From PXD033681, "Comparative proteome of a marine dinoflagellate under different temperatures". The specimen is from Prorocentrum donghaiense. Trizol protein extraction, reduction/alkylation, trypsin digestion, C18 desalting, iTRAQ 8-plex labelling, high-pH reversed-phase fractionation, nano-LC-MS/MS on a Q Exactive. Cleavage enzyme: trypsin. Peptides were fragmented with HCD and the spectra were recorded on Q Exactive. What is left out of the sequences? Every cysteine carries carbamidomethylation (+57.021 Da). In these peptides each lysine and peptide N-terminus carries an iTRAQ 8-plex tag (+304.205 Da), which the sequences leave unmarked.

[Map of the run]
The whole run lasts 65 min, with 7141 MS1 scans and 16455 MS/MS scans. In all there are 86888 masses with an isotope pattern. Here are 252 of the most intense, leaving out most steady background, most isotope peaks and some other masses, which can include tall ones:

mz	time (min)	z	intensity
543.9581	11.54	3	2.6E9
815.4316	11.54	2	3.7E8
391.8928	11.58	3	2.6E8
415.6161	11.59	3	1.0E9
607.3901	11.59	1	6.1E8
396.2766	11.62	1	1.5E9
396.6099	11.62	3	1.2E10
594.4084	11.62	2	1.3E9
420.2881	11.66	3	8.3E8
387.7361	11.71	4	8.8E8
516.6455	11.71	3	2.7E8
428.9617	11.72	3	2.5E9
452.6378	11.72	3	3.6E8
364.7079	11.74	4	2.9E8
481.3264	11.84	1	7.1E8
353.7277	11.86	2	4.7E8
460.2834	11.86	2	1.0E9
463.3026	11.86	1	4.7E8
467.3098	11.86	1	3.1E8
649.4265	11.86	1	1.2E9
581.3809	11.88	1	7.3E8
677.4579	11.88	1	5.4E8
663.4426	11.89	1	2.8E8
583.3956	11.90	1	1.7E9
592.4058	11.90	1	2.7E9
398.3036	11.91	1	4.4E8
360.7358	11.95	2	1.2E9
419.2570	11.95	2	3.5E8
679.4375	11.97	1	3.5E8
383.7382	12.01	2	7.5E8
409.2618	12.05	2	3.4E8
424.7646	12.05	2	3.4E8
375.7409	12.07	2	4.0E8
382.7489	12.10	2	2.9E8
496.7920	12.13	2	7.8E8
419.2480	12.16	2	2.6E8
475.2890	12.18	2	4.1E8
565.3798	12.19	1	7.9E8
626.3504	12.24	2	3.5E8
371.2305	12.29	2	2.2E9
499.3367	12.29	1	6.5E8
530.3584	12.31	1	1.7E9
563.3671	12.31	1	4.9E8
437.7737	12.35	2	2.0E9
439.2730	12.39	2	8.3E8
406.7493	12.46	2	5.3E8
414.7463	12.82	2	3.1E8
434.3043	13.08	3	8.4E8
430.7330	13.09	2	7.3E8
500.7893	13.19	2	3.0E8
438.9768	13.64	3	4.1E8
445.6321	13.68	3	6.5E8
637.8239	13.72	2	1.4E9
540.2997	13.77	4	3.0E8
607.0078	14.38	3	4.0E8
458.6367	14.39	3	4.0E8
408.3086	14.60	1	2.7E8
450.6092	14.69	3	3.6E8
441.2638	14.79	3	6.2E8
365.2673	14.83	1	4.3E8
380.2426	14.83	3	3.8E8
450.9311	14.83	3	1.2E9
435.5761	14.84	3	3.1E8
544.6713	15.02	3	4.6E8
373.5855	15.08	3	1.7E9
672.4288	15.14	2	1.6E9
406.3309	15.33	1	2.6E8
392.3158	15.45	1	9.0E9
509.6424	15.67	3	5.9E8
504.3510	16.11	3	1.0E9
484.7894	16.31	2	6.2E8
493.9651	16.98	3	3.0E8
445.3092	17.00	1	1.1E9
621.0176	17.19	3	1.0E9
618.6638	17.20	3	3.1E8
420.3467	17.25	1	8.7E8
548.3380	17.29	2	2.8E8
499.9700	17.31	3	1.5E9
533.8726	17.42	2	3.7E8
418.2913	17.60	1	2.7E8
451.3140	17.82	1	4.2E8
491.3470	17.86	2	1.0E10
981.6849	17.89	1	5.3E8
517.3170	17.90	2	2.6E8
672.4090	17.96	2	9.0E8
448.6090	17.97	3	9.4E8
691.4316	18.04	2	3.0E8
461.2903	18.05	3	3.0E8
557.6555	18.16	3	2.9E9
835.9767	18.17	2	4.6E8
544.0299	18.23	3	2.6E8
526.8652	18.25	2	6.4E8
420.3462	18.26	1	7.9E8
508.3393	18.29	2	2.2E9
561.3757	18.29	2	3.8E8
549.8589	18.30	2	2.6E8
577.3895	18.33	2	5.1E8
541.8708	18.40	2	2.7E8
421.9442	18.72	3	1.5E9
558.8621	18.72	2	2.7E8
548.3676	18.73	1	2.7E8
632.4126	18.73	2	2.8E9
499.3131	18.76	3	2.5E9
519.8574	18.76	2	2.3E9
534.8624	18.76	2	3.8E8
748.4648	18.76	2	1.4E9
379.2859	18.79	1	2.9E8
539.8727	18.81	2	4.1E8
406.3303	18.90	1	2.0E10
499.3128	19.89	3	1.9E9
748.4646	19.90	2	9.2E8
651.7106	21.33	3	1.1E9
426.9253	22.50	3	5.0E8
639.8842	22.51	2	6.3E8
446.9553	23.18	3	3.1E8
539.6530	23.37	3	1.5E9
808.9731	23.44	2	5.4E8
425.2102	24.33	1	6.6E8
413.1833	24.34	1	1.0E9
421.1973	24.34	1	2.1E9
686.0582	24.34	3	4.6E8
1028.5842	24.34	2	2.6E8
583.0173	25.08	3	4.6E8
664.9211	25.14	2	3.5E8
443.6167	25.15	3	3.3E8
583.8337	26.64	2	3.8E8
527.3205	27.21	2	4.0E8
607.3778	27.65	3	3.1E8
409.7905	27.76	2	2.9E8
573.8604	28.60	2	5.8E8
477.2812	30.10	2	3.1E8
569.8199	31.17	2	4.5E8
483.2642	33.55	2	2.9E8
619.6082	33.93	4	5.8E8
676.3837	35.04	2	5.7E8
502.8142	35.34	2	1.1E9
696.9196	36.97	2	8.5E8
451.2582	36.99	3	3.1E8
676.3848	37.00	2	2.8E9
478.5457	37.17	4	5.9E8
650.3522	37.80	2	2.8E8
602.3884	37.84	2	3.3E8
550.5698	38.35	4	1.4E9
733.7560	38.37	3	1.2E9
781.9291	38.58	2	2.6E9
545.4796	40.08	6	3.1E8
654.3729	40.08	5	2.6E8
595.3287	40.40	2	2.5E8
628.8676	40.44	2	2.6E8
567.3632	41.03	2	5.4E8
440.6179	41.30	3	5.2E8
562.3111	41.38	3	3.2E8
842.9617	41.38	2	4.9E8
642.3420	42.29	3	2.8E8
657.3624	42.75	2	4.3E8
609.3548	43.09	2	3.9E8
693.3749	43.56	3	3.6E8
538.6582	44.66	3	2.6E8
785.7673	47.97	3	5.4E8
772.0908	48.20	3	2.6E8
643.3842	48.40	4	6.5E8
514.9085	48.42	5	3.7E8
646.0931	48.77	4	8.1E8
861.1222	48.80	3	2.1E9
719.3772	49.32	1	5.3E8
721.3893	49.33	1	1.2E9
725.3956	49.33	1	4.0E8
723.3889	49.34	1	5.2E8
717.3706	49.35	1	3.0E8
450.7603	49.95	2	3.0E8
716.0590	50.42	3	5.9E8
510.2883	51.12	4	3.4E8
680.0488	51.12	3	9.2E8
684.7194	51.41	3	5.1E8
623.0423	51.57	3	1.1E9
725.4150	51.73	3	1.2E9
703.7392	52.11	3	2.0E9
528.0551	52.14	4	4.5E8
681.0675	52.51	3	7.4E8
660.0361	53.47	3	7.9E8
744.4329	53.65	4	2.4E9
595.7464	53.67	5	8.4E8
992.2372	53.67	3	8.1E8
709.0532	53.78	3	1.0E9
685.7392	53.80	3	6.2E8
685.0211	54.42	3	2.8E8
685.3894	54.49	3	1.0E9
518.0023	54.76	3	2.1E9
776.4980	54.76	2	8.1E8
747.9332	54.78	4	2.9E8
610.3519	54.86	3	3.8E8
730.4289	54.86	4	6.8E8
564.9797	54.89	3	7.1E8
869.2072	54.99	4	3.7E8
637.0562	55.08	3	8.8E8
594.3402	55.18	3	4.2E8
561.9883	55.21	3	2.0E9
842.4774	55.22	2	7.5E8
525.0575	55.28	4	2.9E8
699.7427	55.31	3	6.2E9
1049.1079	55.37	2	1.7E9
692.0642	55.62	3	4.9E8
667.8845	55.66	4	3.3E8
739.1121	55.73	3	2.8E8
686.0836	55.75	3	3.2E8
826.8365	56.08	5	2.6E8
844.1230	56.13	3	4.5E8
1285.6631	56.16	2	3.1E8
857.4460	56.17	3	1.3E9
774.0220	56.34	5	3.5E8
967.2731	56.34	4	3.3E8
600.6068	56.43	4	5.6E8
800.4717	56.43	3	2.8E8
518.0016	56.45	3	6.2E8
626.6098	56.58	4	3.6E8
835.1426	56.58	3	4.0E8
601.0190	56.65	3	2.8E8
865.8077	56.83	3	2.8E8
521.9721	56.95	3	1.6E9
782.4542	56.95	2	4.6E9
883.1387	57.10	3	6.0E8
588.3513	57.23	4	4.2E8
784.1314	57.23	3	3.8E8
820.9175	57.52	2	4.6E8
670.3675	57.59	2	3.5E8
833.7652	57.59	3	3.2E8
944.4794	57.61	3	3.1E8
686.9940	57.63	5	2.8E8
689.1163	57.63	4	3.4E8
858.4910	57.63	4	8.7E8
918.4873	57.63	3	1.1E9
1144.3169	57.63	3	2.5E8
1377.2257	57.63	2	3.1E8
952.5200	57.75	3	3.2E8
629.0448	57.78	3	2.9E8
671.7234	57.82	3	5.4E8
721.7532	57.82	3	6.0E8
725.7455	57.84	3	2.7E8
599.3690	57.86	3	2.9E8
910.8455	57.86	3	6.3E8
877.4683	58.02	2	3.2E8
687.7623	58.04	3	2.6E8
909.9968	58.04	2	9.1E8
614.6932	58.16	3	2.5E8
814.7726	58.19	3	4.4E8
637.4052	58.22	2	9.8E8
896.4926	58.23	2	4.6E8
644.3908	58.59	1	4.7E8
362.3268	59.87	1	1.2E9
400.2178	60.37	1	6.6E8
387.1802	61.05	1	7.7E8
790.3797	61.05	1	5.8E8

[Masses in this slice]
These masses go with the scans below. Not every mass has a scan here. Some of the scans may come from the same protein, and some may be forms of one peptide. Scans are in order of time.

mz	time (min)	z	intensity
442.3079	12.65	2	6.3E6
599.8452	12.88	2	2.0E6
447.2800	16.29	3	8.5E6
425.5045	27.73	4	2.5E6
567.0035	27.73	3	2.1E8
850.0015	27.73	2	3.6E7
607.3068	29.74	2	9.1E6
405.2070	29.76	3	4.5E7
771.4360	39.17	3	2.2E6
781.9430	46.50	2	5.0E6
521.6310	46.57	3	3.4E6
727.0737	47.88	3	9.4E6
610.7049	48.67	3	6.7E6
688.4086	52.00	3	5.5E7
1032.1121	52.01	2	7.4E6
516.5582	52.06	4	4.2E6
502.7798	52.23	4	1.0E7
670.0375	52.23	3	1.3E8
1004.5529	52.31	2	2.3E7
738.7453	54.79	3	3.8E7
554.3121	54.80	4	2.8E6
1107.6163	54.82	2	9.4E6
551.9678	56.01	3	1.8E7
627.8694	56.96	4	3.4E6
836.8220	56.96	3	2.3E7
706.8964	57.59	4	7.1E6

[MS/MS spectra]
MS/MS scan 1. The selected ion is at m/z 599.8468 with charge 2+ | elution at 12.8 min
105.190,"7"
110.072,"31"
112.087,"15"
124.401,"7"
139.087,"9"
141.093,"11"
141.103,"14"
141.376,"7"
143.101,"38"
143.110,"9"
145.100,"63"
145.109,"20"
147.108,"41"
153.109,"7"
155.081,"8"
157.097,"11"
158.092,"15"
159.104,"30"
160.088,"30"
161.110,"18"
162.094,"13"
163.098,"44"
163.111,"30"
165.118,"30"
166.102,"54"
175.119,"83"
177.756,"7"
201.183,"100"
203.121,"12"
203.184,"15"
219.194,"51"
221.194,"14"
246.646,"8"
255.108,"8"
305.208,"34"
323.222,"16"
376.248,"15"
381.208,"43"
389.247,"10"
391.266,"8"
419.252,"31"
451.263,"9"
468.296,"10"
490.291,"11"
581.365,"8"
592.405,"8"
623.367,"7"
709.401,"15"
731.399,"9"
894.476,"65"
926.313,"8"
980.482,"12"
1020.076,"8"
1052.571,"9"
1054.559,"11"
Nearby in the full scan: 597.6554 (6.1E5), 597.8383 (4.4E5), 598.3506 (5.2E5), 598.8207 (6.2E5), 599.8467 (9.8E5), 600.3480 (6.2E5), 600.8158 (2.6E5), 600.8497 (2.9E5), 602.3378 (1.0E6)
Labelled peaks: no ion series assigned
Top hit: no confident match

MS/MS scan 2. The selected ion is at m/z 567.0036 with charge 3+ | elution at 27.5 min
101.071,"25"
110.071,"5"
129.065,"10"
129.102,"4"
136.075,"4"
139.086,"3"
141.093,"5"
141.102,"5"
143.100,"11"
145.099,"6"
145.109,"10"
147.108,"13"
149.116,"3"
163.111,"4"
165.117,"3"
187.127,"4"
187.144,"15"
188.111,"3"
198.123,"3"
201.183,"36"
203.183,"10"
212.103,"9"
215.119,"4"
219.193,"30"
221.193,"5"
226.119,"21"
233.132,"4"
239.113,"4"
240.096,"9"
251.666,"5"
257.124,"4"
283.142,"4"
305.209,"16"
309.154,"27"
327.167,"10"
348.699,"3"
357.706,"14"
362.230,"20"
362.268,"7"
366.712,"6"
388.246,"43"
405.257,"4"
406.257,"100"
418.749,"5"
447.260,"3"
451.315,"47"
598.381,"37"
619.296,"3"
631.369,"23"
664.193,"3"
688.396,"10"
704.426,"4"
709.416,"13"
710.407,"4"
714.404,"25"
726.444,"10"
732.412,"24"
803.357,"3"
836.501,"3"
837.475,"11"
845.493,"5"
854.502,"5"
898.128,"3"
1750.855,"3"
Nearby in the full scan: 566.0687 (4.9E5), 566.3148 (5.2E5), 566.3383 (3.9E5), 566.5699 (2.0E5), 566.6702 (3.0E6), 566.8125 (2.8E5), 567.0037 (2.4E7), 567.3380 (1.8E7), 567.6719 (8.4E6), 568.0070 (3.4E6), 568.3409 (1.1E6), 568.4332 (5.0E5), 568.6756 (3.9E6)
Labelled peaks: Imm-Q = 101.071 | tag ion = 305.209 | int(PQT-H2O) = 309.154 | int(PQT) = 327.167 | b1+ = 406.257 | y1+ = 451.315 | y2+ = 598.381 | b3+ = 631.369 | y3-NH3+ = 709.416 | b4-H2O+ = 714.404 | y3+ = 726.444 | b4+ = 732.412 | y4-NH3+ = 837.475 | b5+ = 845.493 | y4+ = 854.502
Top hit: TPQTIQQFK
Confidence: 0.99
Other contenders: n/a

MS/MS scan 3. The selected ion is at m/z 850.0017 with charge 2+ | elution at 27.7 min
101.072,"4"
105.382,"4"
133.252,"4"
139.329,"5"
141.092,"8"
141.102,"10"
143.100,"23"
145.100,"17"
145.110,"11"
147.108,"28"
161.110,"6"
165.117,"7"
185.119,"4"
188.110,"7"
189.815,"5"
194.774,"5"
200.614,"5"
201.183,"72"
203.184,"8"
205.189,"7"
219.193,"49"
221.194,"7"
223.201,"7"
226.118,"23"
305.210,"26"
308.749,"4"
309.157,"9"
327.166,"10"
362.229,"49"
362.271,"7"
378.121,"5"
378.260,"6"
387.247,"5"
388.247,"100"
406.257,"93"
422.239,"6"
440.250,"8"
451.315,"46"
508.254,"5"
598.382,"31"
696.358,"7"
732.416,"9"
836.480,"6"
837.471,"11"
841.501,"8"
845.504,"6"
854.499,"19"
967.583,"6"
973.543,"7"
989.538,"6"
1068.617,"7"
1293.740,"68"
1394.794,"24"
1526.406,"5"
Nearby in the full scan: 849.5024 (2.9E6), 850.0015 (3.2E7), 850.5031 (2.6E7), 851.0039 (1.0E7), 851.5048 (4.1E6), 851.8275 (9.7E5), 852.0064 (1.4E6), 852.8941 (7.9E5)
Same neutral mass as scan 2, at another charge and at about the same time. Shared peaks include scan 2's b1+, b4+, b5+, y1+, y2+ and y4+.
Labelled peaks: Imm-Q = 101.072 | tag ion = 305.210 | int(PQT-H2O) = 309.157 | int(PQT) = 327.166 | a1+ = 378.260 | b1+ = 406.257 | int(PQTI) = 440.250 | y1+ = 451.315 | y2+ = 598.382 | int(PQTIQQ) = 696.358 | b4+ = 732.416 | y4-NH3+ = 837.471 | b5+ = 845.504 | y4+ = 854.499 | y5+ = 967.583 | y8+ = 1293.740
Top hit: TPQTIQQFK
Confidence: 0.99
Other contenders: n/a

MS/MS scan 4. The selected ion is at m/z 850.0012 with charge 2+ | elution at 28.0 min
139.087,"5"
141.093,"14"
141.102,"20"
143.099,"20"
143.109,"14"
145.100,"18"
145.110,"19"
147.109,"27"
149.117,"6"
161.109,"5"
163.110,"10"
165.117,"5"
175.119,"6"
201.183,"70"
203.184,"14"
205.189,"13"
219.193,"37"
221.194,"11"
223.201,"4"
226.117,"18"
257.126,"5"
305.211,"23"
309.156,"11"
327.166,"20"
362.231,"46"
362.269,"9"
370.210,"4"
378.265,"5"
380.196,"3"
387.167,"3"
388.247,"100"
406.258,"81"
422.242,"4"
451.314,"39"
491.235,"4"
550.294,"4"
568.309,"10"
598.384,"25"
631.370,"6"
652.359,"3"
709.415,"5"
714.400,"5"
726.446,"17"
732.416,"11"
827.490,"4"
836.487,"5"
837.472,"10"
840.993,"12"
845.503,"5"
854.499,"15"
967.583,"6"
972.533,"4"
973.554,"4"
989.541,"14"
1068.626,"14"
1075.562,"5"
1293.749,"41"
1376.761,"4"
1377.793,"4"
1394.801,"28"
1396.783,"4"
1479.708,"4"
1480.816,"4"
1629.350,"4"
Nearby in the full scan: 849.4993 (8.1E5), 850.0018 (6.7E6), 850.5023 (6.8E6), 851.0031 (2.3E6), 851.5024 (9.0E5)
Same precursor as scan 3 and at about the same time. The peaks in common include that scan's b1+, b4+, b5+, y1+, y2+, y4+, y5+ and y8+.
Labelled peaks: tag ion = 305.211 | int(PQT-H2O) = 309.156 | int(PQT) = 327.166 | int(IQQ) = 370.210 | a1+ = 378.265 | b1+ = 406.258 | y1+ = 451.314 | int(PQTIQ) = 568.309 | y2+ = 598.384 | b3+ = 631.370 | y3-NH3+ = 709.415 | b4-H2O+ = 714.400 | y3+ = 726.446 | b4+ = 732.416 | b5-H2O+ = 827.490 | y4-H2O+ = 836.487 | y4-NH3+ = 837.472 | prec-H2O++ = 840.993 | b5+ = 845.503 | y4+ = 854.499 | y5+ = 967.583 | b6+ = 973.554 | y6+ = 1068.626 | y8+ = 1293.749
Top hit: TPQTIQQFK
Confidence: 0.99
Other contenders: n/a

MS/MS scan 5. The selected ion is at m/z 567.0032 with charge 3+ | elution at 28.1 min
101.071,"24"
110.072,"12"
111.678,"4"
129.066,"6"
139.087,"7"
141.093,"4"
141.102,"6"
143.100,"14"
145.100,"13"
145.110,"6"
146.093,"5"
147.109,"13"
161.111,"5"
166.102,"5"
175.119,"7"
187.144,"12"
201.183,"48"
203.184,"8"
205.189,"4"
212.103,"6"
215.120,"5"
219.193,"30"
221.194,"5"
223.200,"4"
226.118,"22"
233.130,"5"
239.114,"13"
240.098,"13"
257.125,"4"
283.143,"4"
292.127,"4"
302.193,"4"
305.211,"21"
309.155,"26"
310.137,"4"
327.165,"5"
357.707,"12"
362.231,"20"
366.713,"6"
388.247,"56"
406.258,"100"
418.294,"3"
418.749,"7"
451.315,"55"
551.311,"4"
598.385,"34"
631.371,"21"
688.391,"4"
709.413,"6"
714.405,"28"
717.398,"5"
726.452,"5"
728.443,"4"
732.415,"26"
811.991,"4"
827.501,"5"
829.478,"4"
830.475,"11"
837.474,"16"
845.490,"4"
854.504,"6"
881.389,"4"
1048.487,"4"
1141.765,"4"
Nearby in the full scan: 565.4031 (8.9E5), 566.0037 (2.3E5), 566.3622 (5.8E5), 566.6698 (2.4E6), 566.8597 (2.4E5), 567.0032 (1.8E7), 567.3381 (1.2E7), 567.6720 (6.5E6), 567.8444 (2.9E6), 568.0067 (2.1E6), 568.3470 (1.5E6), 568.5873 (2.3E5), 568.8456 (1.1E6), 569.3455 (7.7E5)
The same neutral mass as scan 4, in a different charge state and at about the same time. Shared peaks include that scan's b1+, b3+, b4+, b5+, y1+, y2+, y3+ and y4+.
Labelled peaks: Imm-Q = 101.071 | tag ion = 305.211 | int(PQT-H2O) = 309.155 | int(PQT) = 327.165 | b1+ = 406.258 | y1+ = 451.315 | y2+ = 598.385 | b3+ = 631.371 | y3-NH3+ = 709.413 | b4-H2O+ = 714.405 | y3+ = 726.452 | b4+ = 732.415 | b5-H2O+ = 827.501 | y4-NH3+ = 837.474 | b5+ = 845.490 | y4+ = 854.504
Top hit: TPQTIQQFK
Confidence: 0.99
Other contenders: n/a

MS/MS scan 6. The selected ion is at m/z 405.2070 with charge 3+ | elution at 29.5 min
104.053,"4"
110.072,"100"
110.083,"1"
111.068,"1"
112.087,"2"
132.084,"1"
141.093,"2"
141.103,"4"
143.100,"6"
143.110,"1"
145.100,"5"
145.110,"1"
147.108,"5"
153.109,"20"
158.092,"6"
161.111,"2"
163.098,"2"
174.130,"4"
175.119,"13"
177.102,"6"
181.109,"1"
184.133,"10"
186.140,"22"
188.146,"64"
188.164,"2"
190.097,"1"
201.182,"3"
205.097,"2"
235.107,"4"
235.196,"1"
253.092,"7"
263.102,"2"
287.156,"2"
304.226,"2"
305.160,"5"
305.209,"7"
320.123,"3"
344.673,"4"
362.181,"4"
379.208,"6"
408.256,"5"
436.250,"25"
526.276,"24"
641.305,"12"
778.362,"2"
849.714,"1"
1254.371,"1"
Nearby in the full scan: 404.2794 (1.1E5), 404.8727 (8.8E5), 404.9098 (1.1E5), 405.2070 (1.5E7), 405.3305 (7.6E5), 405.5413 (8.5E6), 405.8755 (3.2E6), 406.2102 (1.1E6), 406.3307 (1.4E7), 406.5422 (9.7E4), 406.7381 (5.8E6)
Labelled peaks: Imm-M = 104.053 | Imm-H = 110.072 | Imm-R-NH3 = 112.087 | y1-NH3+ = 158.092 | y1+ = 175.119 | int(FG-CO) = 177.102 | int(FG) = 205.097 | int(DF-CO) = 235.107 | int(HD) = 253.092 | int(DF) = 263.102 | b2++ = 287.156 | y2-NH3+ = 305.160 | int(DFG) = 320.123 | b3++ = 344.673 | y3-NH3+ = 362.181 | y3+ = 379.208 | a1+ = 408.256 | b1+ = 436.250 | y4+ = 526.276 | y5+ = 641.305 | y6+ = 778.362
Top hit: MHDFGFR
Confidence: 0.98
Other contenders: n/a

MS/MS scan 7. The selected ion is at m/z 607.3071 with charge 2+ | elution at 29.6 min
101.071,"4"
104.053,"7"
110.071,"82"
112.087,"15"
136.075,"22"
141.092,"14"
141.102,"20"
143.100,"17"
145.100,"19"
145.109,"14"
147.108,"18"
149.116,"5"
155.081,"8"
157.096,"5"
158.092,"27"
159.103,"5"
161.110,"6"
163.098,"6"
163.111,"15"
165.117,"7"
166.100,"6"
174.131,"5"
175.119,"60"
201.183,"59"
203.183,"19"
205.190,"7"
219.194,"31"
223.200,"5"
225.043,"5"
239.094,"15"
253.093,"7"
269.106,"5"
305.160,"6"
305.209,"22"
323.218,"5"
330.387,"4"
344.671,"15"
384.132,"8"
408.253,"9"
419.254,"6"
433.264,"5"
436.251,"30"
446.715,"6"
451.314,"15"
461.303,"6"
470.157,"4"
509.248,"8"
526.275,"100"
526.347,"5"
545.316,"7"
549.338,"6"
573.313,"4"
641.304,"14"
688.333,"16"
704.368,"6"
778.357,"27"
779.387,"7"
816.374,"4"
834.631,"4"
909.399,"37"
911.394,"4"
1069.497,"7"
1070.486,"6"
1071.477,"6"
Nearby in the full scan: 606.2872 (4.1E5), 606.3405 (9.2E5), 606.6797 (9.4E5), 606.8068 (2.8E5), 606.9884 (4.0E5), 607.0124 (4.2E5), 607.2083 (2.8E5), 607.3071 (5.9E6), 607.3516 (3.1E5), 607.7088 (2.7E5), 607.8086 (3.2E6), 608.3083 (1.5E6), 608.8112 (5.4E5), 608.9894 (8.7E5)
Same neutral mass as scan 6, at another charge and at about the same time. Recurring here: scan 6's b1+, y1+, y4+, y5+ and y6+.
Labelled peaks: Imm-M = 104.053 | Imm-H = 110.071 | Imm-R-NH3 = 112.087 | y1-NH3+ = 158.092 | y1+ = 175.119 | int(HD) = 253.093 | y2-NH3+ = 305.160 | tag ion = 305.209 | a1+ = 408.253 | b1+ = 436.251 | b5++ = 446.715 | y4-NH3+ = 509.248 | y4+ = 526.275 | a2+ = 545.316 | b2+ = 573.313 | y5+ = 641.304 | b3+ = 688.333 | y6+ = 778.357
Top hit: MHDFGFR
Confidence: 0.90
Other contenders: n/a

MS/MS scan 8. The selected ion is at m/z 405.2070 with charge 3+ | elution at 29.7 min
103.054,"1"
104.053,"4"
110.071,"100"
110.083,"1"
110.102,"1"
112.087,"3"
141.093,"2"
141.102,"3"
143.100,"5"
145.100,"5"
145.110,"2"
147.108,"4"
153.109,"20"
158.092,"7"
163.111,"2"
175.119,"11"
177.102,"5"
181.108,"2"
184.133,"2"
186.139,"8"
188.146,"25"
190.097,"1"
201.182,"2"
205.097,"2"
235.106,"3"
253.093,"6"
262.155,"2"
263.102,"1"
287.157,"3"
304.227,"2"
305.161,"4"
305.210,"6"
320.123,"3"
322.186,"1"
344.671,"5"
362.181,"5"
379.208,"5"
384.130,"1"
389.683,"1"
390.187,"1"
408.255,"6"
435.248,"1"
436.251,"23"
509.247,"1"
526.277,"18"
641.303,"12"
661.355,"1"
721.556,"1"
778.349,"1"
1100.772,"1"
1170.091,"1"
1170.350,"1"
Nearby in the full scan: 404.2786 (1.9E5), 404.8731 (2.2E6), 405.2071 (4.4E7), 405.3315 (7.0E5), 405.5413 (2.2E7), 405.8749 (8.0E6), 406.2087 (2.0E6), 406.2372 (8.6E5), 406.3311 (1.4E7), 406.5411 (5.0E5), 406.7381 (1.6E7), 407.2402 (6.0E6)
Same precursor as scan 6 and at about the same time. Recurring here: that scan's b1+, b2++, b3++, y1+, y3+, y4+, y5+ and y6+.
Labelled peaks: Imm-M = 104.053 | Imm-H = 110.071 | Imm-R-NH3 = 112.087 | y1-NH3+ = 158.092 | y1+ = 175.119 | int(FG-CO) = 177.102 | int(FG) = 205.097 | int(DF-CO) = 235.106 | int(HD) = 253.093 | int(DF) = 263.102 | b2++ = 287.157 | y2-NH3+ = 305.161 | tag ion = 305.210 | int(DFG) = 320.123 | y2+ = 322.186 | b3++ = 344.671 | y3-NH3+ = 362.181 | y3+ = 379.208 | y6++ = 389.683 | y6++ M+1 = 390.187 | a1+ = 408.255 | b1+ = 436.251 | y4-NH3+ = 509.247 | y4+ = 526.277 | y5+ = 641.303 | y6+ = 778.349
Top hit: MHDFGFR
Confidence: 0.99
Other contenders: n/a

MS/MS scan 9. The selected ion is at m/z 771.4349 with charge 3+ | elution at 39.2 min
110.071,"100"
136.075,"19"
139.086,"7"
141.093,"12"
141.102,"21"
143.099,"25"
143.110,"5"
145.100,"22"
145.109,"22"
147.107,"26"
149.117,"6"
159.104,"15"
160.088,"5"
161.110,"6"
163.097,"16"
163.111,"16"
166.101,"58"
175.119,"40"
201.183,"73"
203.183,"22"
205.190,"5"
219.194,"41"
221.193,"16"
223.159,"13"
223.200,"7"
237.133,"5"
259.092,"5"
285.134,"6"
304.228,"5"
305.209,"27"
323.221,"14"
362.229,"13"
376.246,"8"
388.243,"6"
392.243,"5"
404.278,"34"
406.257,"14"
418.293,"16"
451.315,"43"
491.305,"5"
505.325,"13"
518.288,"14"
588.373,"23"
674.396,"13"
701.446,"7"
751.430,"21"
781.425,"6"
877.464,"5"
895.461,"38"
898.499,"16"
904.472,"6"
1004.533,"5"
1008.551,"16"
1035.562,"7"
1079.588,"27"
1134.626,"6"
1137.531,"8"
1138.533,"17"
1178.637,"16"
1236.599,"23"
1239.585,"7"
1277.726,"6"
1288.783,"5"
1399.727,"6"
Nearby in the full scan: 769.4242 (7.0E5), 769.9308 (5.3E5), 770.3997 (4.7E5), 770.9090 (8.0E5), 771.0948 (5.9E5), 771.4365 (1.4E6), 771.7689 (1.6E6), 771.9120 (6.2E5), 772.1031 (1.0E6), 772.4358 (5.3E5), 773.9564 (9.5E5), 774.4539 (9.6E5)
Labelled peaks: Imm-H = 110.071 | Imm-Y = 136.075 | tag ion = 305.209 | b1+ = 406.257 | y1+ = 451.315 | b2+ = 505.325 | y5++ = 518.288 | y2+ = 588.373 | y3+ = 751.430 | b12++ = 781.425 | b6-H2O+ = 877.464 | b6+ = 895.461 | y4+ = 898.499 | y13++ = 904.472 | b7+ = 1008.551 | y5+ = 1035.562 | b8+ = 1079.588 | y6+ = 1134.626 | b9+ = 1178.637 | b10+ = 1277.726
Top hit: TVTSSDLAVVHFYHK
Confidence: 0.99
Other contenders: n/a

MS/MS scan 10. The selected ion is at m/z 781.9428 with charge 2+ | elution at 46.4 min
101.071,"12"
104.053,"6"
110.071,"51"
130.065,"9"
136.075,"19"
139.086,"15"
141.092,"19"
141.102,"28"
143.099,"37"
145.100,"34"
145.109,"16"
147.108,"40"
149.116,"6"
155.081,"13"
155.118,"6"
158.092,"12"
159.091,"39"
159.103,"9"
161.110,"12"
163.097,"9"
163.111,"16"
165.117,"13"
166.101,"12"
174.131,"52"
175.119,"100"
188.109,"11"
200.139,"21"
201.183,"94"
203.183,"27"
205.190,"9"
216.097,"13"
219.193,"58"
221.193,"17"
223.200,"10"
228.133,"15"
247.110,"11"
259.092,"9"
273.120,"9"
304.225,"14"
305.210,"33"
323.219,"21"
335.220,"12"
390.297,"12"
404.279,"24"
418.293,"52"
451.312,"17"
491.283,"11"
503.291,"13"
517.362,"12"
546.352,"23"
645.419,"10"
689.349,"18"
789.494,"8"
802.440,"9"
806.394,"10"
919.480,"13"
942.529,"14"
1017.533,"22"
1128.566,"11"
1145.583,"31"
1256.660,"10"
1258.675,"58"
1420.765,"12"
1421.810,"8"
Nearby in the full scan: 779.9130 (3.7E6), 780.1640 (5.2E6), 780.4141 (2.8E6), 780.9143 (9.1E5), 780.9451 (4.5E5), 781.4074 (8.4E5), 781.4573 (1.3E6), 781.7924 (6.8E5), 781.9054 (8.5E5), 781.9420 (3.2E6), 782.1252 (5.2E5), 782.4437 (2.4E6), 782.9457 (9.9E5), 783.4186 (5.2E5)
Labelled peaks: Imm-Q = 101.071 | y1-NH3+ = 158.092 | y1+ = 175.119 | y2-NH3+ = 273.120 | tag ion = 305.210 | a1+ = 390.297 | b1+ = 418.293 | b2+ = 546.352 | y6+ = 689.349 | y7+ = 802.440 | y9+ = 1017.533 | y10-NH3+ = 1128.566 | y10+ = 1145.583
Top hit: LQSQISQALDR
Confidence: 0.98
Other contenders: n/a

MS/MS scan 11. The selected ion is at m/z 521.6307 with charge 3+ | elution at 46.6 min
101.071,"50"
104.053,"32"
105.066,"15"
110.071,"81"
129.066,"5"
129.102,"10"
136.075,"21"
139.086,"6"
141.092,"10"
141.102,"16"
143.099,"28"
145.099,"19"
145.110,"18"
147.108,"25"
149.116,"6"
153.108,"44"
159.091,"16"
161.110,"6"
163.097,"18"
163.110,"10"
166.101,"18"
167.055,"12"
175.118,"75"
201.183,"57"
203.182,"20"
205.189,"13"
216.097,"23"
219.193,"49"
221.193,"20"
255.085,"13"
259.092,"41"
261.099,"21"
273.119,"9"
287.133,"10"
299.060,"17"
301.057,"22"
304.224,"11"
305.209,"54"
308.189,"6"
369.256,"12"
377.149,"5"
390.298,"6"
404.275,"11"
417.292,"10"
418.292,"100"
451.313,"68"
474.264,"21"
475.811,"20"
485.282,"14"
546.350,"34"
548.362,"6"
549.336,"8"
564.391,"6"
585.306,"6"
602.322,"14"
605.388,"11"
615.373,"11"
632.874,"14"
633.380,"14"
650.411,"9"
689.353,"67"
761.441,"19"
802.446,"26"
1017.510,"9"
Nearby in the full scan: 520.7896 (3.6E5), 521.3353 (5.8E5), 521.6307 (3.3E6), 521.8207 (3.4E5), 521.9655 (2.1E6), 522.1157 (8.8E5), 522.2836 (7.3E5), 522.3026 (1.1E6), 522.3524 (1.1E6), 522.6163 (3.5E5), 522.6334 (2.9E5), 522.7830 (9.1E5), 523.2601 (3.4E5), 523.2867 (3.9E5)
Same neutral mass as scan 10, at another charge and at about the same time. The peaks in common include that scan's b1+, b2+, y1+, y6+, y7+ and y9+.
Labelled peaks: Imm-Q = 101.071 | y1+ = 175.118 | y2-NH3+ = 273.119 | int(SQA) = 287.133 | tag ion = 305.209 | a1+ = 390.298 | b1+ = 418.292 | y4+ = 474.264 | b2+ = 546.350 | y5-NH3+ = 585.306 | y5+ = 602.322 | a3+ = 605.388 | b3-H2O+ = 615.373 | b3+ = 633.380 | y6+ = 689.353 | b4+ = 761.441 | y7+ = 802.446 | y9+ = 1017.510
Top hit: LQSQISQALDR
Confidence: 0.99
Other contenders: n/a

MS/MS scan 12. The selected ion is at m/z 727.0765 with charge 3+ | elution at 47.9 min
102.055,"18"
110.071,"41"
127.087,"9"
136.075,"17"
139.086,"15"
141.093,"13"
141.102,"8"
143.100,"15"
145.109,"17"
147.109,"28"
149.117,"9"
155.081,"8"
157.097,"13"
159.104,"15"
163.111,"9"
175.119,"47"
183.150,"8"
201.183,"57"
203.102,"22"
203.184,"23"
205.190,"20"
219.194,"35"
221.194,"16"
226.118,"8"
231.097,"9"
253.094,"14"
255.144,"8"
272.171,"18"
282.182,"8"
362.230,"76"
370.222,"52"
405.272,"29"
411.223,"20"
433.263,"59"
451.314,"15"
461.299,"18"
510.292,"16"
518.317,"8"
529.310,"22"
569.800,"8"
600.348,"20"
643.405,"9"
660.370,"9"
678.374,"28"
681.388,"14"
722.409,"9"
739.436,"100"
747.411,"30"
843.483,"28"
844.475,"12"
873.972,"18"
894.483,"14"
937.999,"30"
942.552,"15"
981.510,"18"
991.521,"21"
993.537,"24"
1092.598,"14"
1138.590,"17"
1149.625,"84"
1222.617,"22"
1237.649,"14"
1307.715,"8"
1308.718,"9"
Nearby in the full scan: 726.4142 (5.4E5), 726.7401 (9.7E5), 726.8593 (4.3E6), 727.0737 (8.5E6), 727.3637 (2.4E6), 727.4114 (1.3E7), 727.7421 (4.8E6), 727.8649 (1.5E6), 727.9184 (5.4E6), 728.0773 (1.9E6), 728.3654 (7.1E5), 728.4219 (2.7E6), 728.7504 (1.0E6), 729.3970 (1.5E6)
Labelled peaks: no ion series assigned
Top hit: no peptide assigned

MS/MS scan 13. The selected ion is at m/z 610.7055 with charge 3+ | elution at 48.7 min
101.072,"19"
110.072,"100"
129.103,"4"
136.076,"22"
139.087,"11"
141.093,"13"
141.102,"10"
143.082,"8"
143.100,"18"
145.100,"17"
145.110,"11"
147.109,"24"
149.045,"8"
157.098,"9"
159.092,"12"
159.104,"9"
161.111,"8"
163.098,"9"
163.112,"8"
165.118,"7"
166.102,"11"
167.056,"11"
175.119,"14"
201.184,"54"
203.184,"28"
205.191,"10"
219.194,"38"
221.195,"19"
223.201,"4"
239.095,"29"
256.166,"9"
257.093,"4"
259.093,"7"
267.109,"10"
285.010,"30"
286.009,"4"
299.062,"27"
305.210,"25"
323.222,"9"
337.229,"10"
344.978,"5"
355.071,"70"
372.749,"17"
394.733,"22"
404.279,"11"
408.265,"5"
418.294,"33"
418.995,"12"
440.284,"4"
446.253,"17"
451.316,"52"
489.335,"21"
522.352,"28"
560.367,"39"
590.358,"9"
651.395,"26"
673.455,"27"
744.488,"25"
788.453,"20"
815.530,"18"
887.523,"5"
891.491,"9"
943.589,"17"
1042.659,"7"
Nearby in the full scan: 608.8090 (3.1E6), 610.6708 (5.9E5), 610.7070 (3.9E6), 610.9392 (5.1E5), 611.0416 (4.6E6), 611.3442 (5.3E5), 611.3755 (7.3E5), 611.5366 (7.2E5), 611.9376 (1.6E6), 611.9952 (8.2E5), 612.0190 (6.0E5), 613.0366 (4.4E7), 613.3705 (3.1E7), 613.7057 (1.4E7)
Labelled peaks: Imm-Q = 101.072 | Imm-H = 110.072 | int(AAL) = 256.166 | tag ion = 305.210 | y4++ = 394.733 | b1+ = 418.294 | y1+ = 451.316 | b2+ = 489.335 | y2+ = 522.352 | b3+ = 560.367 | b9++ = 590.358 | y3+ = 651.395 | b4+ = 673.455 | b5+ = 744.488 | y4+ = 788.453 | b6+ = 815.530 | y5+ = 887.523 | b7+ = 943.589 | b8+ = 1042.659
Top hit: LAALAAQVHEAK
Confidence: 0.99
Other contenders: n/a

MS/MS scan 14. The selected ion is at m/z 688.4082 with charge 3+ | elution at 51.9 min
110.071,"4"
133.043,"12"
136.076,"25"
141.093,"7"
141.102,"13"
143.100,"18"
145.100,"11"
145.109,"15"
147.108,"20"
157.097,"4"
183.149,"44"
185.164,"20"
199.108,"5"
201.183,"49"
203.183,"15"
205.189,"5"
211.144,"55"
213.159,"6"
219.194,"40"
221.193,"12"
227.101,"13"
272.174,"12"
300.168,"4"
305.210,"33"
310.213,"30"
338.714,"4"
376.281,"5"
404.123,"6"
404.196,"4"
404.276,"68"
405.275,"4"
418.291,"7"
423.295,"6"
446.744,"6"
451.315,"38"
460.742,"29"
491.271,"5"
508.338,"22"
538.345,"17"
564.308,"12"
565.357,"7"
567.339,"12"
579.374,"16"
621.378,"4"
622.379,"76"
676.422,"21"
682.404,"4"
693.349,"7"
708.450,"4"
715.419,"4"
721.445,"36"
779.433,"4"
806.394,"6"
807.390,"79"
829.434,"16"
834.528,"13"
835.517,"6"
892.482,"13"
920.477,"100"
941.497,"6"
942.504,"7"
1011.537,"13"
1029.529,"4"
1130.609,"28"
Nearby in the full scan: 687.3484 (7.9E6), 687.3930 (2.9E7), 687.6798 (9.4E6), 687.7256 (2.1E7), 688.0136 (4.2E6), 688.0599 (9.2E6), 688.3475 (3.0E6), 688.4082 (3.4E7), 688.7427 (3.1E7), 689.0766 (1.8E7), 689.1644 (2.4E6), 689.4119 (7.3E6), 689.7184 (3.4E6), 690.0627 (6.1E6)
Labelled peaks: Imm-C(cam) = 133.043 | tag ion = 305.210 | int(PIV) = 310.213 | a1+ = 376.281 | int(CEN) = 404.123 | b1+ = 404.276 | int(IPIV) = 423.295 | y1+ = 451.315 | b2+ = 564.308 | y2+ = 565.357 | y3+ = 622.379 | prec-H2O+++ = 682.404 | b3+ = 693.349 | y4+ = 721.445 | b4+ = 807.390 | y5+ = 834.528 | a5+ = 892.482 | b5+ = 920.477 | b7+ = 1130.609
Top hit: VCENIPIVLVGNK
Confidence: 0.99
Other contenders: n/a

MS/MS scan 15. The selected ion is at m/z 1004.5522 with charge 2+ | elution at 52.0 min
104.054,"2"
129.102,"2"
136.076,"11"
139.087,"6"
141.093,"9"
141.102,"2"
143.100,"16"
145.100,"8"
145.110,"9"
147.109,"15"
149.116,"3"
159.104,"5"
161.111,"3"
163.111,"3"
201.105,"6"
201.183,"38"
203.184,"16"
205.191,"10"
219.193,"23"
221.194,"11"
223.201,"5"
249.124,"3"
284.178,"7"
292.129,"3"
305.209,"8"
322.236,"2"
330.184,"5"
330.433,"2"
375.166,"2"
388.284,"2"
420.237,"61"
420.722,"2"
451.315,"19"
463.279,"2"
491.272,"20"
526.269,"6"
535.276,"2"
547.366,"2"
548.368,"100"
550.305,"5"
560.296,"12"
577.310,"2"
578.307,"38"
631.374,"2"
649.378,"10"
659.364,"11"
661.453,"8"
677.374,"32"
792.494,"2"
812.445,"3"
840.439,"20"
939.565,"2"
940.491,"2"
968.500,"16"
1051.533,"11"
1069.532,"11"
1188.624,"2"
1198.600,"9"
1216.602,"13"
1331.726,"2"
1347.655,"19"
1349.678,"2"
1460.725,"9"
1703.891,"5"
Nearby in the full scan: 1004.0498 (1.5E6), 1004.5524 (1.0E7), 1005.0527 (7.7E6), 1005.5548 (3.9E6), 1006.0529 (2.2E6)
Labelled peaks: Imm-M = 104.054 | Imm-Y = 136.076 | int(TF) = 249.124 | int(YQ) = 292.129 | tag ion = 305.209 | b1+ = 420.237 | y1+ = 451.315 | a2+ = 463.279 | b2+ = 491.272 | y2+ = 548.368 | a3+ = 550.305 | b3-H2O+ = 560.296 | b3+ = 578.307 | a4+ = 649.378 | b4-H2O+ = 659.364 | y3+ = 661.453 | b4+ = 677.374 | y4+ = 792.494 | a5+ = 812.445 | b5+ = 840.439 | y5+ = 939.565 | b6+ = 968.500 | b7-H2O+ = 1051.533 | b7+ = 1069.532 | b8-H2O+ = 1198.600 | b8+ = 1216.602 | y8+ = 1331.726 | b9+ = 1347.655 | b10+ = 1460.725
Top hit: DASVYQTFMLPK
Confidence: 0.99
Other contenders: n/a

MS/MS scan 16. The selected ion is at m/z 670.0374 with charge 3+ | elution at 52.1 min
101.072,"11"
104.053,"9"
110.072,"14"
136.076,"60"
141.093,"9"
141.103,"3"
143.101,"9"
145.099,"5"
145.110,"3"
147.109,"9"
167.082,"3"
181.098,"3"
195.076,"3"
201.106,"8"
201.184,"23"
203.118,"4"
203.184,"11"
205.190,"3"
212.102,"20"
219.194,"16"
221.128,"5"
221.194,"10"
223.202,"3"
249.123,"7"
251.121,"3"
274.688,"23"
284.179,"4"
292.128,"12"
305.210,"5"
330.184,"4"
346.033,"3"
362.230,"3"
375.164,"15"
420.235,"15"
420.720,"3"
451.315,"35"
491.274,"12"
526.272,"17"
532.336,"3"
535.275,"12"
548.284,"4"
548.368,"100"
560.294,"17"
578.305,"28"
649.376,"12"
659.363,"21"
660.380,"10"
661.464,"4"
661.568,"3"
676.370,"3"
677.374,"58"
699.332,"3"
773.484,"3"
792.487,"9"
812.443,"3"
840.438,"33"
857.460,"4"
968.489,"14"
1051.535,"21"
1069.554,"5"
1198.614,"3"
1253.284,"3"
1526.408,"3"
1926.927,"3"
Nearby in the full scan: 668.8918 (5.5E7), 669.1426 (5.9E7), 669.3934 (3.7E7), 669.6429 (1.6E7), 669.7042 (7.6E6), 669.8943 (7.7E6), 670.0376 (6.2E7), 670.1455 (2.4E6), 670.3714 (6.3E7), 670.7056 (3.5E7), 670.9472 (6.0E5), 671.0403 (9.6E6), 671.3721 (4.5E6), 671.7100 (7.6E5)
Same neutral mass as scan 15, at another charge and at about the same time. Shared peaks include scan 15's b3+, b4+, b5+, b6+, b7+, y1+, y2+ and y4+.
Labelled peaks: Imm-Q = 101.072 | Imm-M = 104.053 | Imm-Y = 136.076 | int(TF-CO) = 221.128 | int(TF) = 249.123 | y2++ = 274.688 | int(YQ) = 292.128 | tag ion = 305.210 | b1+ = 420.235 | y1+ = 451.315 | b2+ = 491.274 | y2+ = 548.368 | b3-H2O+ = 560.294 | b3+ = 578.305 | a4+ = 649.376 | b4-H2O+ = 659.363 | b4+ = 677.374 | y4+ = 792.487 | a5+ = 812.443 | b5+ = 840.438 | b6+ = 968.489 | b7-H2O+ = 1051.535 | b7+ = 1069.554 | b8-H2O+ = 1198.614
Top hit: DASVYQTFMLPK
Confidence: 0.99
Other contenders: n/a

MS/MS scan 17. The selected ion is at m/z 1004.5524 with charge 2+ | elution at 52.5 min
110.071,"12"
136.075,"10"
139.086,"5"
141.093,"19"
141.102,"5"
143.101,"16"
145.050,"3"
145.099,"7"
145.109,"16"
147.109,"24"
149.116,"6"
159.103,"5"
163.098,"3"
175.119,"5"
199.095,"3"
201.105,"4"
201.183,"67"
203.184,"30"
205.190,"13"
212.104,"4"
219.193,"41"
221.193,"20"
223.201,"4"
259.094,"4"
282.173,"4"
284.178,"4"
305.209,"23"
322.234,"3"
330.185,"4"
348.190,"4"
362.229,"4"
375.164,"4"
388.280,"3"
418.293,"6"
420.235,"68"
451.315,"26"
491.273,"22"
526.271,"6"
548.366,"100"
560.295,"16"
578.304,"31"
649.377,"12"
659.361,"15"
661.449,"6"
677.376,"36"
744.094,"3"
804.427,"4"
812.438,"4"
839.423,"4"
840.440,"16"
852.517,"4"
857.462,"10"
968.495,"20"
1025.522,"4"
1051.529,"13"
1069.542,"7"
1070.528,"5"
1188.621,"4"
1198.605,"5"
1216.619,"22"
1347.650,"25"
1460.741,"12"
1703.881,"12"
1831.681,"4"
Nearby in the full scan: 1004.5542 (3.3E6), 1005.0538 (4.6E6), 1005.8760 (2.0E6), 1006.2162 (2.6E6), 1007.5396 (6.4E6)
The same neutral mass as scan 16, at another charge and at about the same time. The peaks in common include that scan's b2+, b3+, b4+, b5+, b6+, b7+, y1+ and y2+.
Labelled peaks: Imm-Y = 136.075 | tag ion = 305.209 | b1+ = 420.235 | y1+ = 451.315 | b2+ = 491.273 | y2+ = 548.366 | b3-H2O+ = 560.295 | b3+ = 578.304 | a4+ = 649.377 | b4-H2O+ = 659.361 | y3+ = 661.449 | b4+ = 677.376 | a5+ = 812.438 | b5+ = 840.440 | b6+ = 968.495 | b7-H2O+ = 1051.529 | b7+ = 1069.542 | a8+ = 1188.621 | b8-H2O+ = 1198.605 | b8+ = 1216.619 | b9+ = 1347.650 | b10+ = 1460.741
Top hit: DASVYQTFMLPK
Confidence: 0.99
Other contenders: n/a

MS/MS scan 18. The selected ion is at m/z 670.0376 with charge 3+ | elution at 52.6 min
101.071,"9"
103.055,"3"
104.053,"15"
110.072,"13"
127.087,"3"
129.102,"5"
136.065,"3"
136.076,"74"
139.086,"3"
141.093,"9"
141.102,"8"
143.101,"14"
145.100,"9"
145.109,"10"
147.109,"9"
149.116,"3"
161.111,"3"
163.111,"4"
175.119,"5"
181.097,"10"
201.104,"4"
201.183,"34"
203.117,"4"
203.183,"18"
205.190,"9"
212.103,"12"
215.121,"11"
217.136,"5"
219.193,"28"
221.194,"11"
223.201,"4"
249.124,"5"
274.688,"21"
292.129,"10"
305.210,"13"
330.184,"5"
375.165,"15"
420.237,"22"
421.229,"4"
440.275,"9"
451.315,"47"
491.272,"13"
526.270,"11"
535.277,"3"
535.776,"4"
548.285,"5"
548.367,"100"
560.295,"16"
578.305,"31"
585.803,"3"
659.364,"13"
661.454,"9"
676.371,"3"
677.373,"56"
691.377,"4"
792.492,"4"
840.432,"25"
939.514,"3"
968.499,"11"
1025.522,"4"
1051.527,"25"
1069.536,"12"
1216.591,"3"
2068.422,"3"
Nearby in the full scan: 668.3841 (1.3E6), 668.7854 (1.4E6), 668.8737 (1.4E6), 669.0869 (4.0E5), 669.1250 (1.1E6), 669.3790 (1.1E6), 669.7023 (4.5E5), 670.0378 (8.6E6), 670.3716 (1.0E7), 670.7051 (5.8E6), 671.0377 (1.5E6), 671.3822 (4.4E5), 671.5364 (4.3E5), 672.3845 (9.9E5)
The same precursor as scan 16. Shared peaks include that scan's b4+, b5+, b6+, b7+, y1+, y2+, y2++ and y4+.
Labelled peaks: Imm-Q = 101.071 | Imm-M = 104.053 | Imm-Y = 136.076 | int(TF) = 249.124 | y2++ = 274.688 | int(YQ) = 292.129 | tag ion = 305.210 | b1+ = 420.237 | y1+ = 451.315 | b2+ = 491.272 | y2+ = 548.367 | b3-H2O+ = 560.295 | b3+ = 578.305 | b4-H2O+ = 659.364 | y3+ = 661.454 | b4+ = 677.373 | y4+ = 792.492 | b5+ = 840.432 | b6+ = 968.499 | b7-H2O+ = 1051.527 | b7+ = 1069.536 | b8+ = 1216.591
Top hit: DASVYQTFMLPK
Confidence: 0.99
Other contenders: n/a

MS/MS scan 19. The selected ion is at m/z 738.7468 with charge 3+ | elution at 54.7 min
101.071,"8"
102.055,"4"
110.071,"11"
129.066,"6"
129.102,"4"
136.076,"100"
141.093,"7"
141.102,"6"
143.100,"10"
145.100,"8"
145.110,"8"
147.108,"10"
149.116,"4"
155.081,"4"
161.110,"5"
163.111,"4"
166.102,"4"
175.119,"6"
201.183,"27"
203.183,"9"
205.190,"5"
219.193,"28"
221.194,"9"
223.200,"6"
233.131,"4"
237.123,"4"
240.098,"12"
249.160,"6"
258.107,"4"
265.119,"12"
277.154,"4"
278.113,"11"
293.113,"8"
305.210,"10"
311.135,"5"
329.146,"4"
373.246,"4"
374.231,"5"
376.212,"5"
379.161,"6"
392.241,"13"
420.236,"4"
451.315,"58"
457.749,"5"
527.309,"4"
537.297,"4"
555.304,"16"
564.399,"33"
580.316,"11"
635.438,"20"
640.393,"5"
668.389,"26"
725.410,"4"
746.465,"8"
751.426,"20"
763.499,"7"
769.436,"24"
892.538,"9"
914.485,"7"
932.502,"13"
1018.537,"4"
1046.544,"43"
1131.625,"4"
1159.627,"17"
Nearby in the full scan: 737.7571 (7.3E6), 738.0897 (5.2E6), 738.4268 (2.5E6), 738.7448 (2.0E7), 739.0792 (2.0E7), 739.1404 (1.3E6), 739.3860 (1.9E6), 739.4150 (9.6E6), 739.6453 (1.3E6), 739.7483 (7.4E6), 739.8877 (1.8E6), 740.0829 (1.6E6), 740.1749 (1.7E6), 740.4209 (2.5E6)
Labelled peaks: Imm-Q = 101.071 | Imm-E = 102.055 | Imm-Y = 136.076 | int(EQ-H2O) = 240.098 | int(YL-CO) = 249.160 | int(EQ) = 258.107 | int(YE-CO) = 265.119 | int(YL) = 277.154 | int(YE) = 293.113 | tag ion = 305.210 | int(EQA-H2O) = 311.135 | int(EQA) = 329.146 | int(QYS) = 379.161 | b1+ = 392.241 | y1+ = 451.315 | a2+ = 527.309 | b2-H2O+ = 537.297 | b2+ = 555.304 | y2+ = 564.399 | y3+ = 635.438 | a3+ = 640.393 | b3+ = 668.389 | y4-NH3+ = 746.465 | y4+ = 763.499 | y5+ = 892.538 | b6+ = 1046.544 | a7+ = 1131.625 | b7+ = 1159.627
Top hit: SYLQYSLYEQALK
Confidence: 0.99
Other contenders: n/a

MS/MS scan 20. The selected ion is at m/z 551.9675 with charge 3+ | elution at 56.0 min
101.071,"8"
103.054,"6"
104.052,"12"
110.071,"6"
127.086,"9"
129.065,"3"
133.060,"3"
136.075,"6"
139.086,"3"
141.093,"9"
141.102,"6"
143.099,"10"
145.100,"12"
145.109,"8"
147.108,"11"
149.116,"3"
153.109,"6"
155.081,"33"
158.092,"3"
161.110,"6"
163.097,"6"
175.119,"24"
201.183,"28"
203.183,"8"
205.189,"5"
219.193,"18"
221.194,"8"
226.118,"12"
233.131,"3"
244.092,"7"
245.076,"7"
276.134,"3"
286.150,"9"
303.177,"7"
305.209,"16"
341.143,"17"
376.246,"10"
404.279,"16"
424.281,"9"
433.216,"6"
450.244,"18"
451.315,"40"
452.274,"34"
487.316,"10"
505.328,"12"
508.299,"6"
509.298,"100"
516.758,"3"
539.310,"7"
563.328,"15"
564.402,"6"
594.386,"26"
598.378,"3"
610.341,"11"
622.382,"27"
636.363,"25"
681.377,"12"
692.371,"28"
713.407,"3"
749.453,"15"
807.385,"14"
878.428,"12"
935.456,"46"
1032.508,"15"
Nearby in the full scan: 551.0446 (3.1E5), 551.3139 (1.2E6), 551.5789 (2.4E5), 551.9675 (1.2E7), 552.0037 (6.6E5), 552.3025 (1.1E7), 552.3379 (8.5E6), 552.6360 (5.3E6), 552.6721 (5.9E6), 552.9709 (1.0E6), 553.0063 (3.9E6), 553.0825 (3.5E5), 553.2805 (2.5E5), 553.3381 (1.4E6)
Labelled peaks: Imm-Q = 101.071 | int(PG-CO) = 127.086 | int(GA) = 129.065 | int(PG) = 155.081 | y1-NH3+ = 158.092 | y1+ = 175.119 | int(PGA) = 226.118 | int(GAD) = 244.092 | int(DE) = 245.076 | int(FQ) = 276.134 | y2-NH3+ = 286.150 | y2+ = 303.177 | int(PGAD) = 341.143 | a1+ = 424.281 | y3-NH3+ = 433.216 | y3+ = 450.244 | b2+ = 509.298 | y9++ = 516.758 | y4+ = 563.328 | a3+ = 594.386 | b3+ = 622.382 | y5+ = 692.371 | y7+ = 878.428 | y8+ = 935.456 | y9+ = 1032.508
Top hit: FGLPGADELFQR
Confidence: 0.99
Other contenders: n/a

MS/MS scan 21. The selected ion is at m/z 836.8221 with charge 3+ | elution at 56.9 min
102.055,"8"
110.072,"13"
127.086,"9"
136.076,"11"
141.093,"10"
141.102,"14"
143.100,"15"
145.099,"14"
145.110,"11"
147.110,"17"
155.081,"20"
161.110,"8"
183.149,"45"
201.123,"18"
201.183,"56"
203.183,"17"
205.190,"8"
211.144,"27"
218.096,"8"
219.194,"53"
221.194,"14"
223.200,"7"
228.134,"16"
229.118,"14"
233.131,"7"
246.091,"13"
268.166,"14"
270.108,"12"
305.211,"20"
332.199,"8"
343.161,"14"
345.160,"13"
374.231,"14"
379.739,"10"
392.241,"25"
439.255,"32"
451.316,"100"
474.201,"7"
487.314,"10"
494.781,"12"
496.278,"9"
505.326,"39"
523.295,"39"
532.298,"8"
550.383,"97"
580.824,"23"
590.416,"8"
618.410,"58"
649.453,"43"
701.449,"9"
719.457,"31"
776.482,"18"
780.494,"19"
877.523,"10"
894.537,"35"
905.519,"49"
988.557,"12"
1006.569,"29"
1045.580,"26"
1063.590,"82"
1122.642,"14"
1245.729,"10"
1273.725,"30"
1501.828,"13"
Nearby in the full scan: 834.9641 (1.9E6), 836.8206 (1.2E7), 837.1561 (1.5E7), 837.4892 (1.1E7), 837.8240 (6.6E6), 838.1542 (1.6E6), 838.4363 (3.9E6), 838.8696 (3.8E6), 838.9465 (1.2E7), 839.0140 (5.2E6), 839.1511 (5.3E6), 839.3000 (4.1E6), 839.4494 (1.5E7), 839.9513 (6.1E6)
Labelled peaks: Imm-E = 102.055 | int(GP-CO) = 127.086 | int(GP) = 155.081 | int(PL-CO) = 183.149 | int(ID-CO) = 201.123 | int(PL) = 211.144 | int(NM-CO) = 218.096 | int(IN) = 228.134 | int(ID) = 229.118 | int(NM) = 246.091 | int(GPL) = 268.166 | tag ion = 305.211 | int(DIN) = 343.161 | int(NMV) = 345.160 | b1+ = 392.241 | y5-NH3++ = 439.255 | y1+ = 451.316 | int(DINM) = 474.201 | b2-H2O+ = 487.314 | b2+ = 505.326 | y2+ = 550.383 | a3+ = 590.416 | b3+ = 618.410 | y3+ = 649.453 | b4-H2O+ = 701.449 | b4+ = 719.457 | b5+ = 776.482 | y4+ = 780.494 | a6+ = 877.523 | y5+ = 894.537 | b6+ = 905.519 | b7-H2O+ = 988.557 | b7+ = 1006.569 | b8-H2O+ = 1045.580 | b8+ = 1063.590 | y7+ = 1122.642 | a10+ = 1245.729 | b10+ = 1273.725 | b12+ = 1501.828
Top hit: SLLTGETGPLIDINMVVK
Confidence: 0.99
Other contenders: n/a

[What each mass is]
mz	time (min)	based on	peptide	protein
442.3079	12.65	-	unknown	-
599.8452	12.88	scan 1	unknown	-
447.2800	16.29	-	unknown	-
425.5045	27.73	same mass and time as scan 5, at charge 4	TPQTIQQFK	Clathrin heavy chain (A0ABN9RQ16)
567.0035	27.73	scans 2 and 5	TPQTIQQFK	Clathrin heavy chain (A0ABN9RQ16)
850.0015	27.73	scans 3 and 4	TPQTIQQFK	Clathrin heavy chain (A0ABN9RQ16)
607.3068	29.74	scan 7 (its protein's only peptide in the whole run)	MHDFGFR	Nicotinamide phosphoribosyltransferase (A0ABN9RUI1) (rests on one peptide)
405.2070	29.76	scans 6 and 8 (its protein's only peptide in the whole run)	MHDFGFR	Nicotinamide phosphoribosyltransferase (A0ABN9RUI1) (rests on one peptide)
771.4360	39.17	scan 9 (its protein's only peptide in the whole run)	TVTSSDLAVVHFYHK	Thioredoxin domain-containing protein (A0ABN9QQW2) (rests on one peptide)
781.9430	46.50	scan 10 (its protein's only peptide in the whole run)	LQSQISQALDR	Intraflagellar transport protein 57 homolog (A0ABN9T549) (rests on one peptide)
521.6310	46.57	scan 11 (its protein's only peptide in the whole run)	LQSQISQALDR	Intraflagellar transport protein 57 homolog (A0ABN9T549) (rests on one peptide)
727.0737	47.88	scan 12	unknown	-
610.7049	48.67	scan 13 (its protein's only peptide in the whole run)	LAALAAQVHEAK	Cilia- and flagella-associated protein 206 (A0ABN9WWD7) (rests on one peptide)
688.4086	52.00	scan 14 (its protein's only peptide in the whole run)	VCENIPIVLVGNK	GTP-binding nuclear protein (A0ABN9YB24) (rests on one peptide)
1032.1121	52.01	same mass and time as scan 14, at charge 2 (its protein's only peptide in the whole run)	VCENIPIVLVGNK	GTP-binding nuclear protein (A0ABN9YB24) (rests on one peptide)
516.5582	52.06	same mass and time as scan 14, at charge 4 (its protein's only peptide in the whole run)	VCENIPIVLVGNK	GTP-binding nuclear protein (A0ABN9YB24) (rests on one peptide)
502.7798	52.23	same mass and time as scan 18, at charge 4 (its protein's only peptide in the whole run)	DASVYQTFMLPK	40S ribosomal protein S26 (A0ABN9T8P1) (rests on one peptide)
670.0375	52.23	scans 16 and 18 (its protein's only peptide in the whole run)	DASVYQTFMLPK	40S ribosomal protein S26 (A0ABN9T8P1) (rests on one peptide)
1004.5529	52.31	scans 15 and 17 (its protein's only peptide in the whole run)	DASVYQTFMLPK	40S ribosomal protein S26 (A0ABN9T8P1) (rests on one peptide)
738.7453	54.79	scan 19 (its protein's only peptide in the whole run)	SYLQYSLYEQALK	PCI domain-containing protein (A0ABN9TJ16) (rests on one peptide)
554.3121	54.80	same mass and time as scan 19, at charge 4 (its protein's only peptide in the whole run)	SYLQYSLYEQALK	PCI domain-containing protein (A0ABN9TJ16) (rests on one peptide)
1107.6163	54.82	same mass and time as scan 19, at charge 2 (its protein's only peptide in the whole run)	SYLQYSLYEQALK	PCI domain-containing protein (A0ABN9TJ16) (rests on one peptide)
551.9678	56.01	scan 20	FGLPGADELFQR	Clathrin heavy chain (A0ABN9RQ16)
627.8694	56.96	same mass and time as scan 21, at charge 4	SLLTGETGPLIDINMVVK	Clathrin heavy chain (A0ABN9RQ16)
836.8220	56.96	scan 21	SLLTGETGPLIDINMVVK	Clathrin heavy chain (A0ABN9RQ16)
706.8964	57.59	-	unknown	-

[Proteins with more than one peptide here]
- Scans 2, 3, 4, 5, 20 and 21: 3 peptides of Clathrin heavy chain (PCOR1329_LOCUS22680, A0ABN9RQ16, Prorocentrum cordatum). These scans cover residues 373-384, 412-420 and 553-570 of its 985 residues.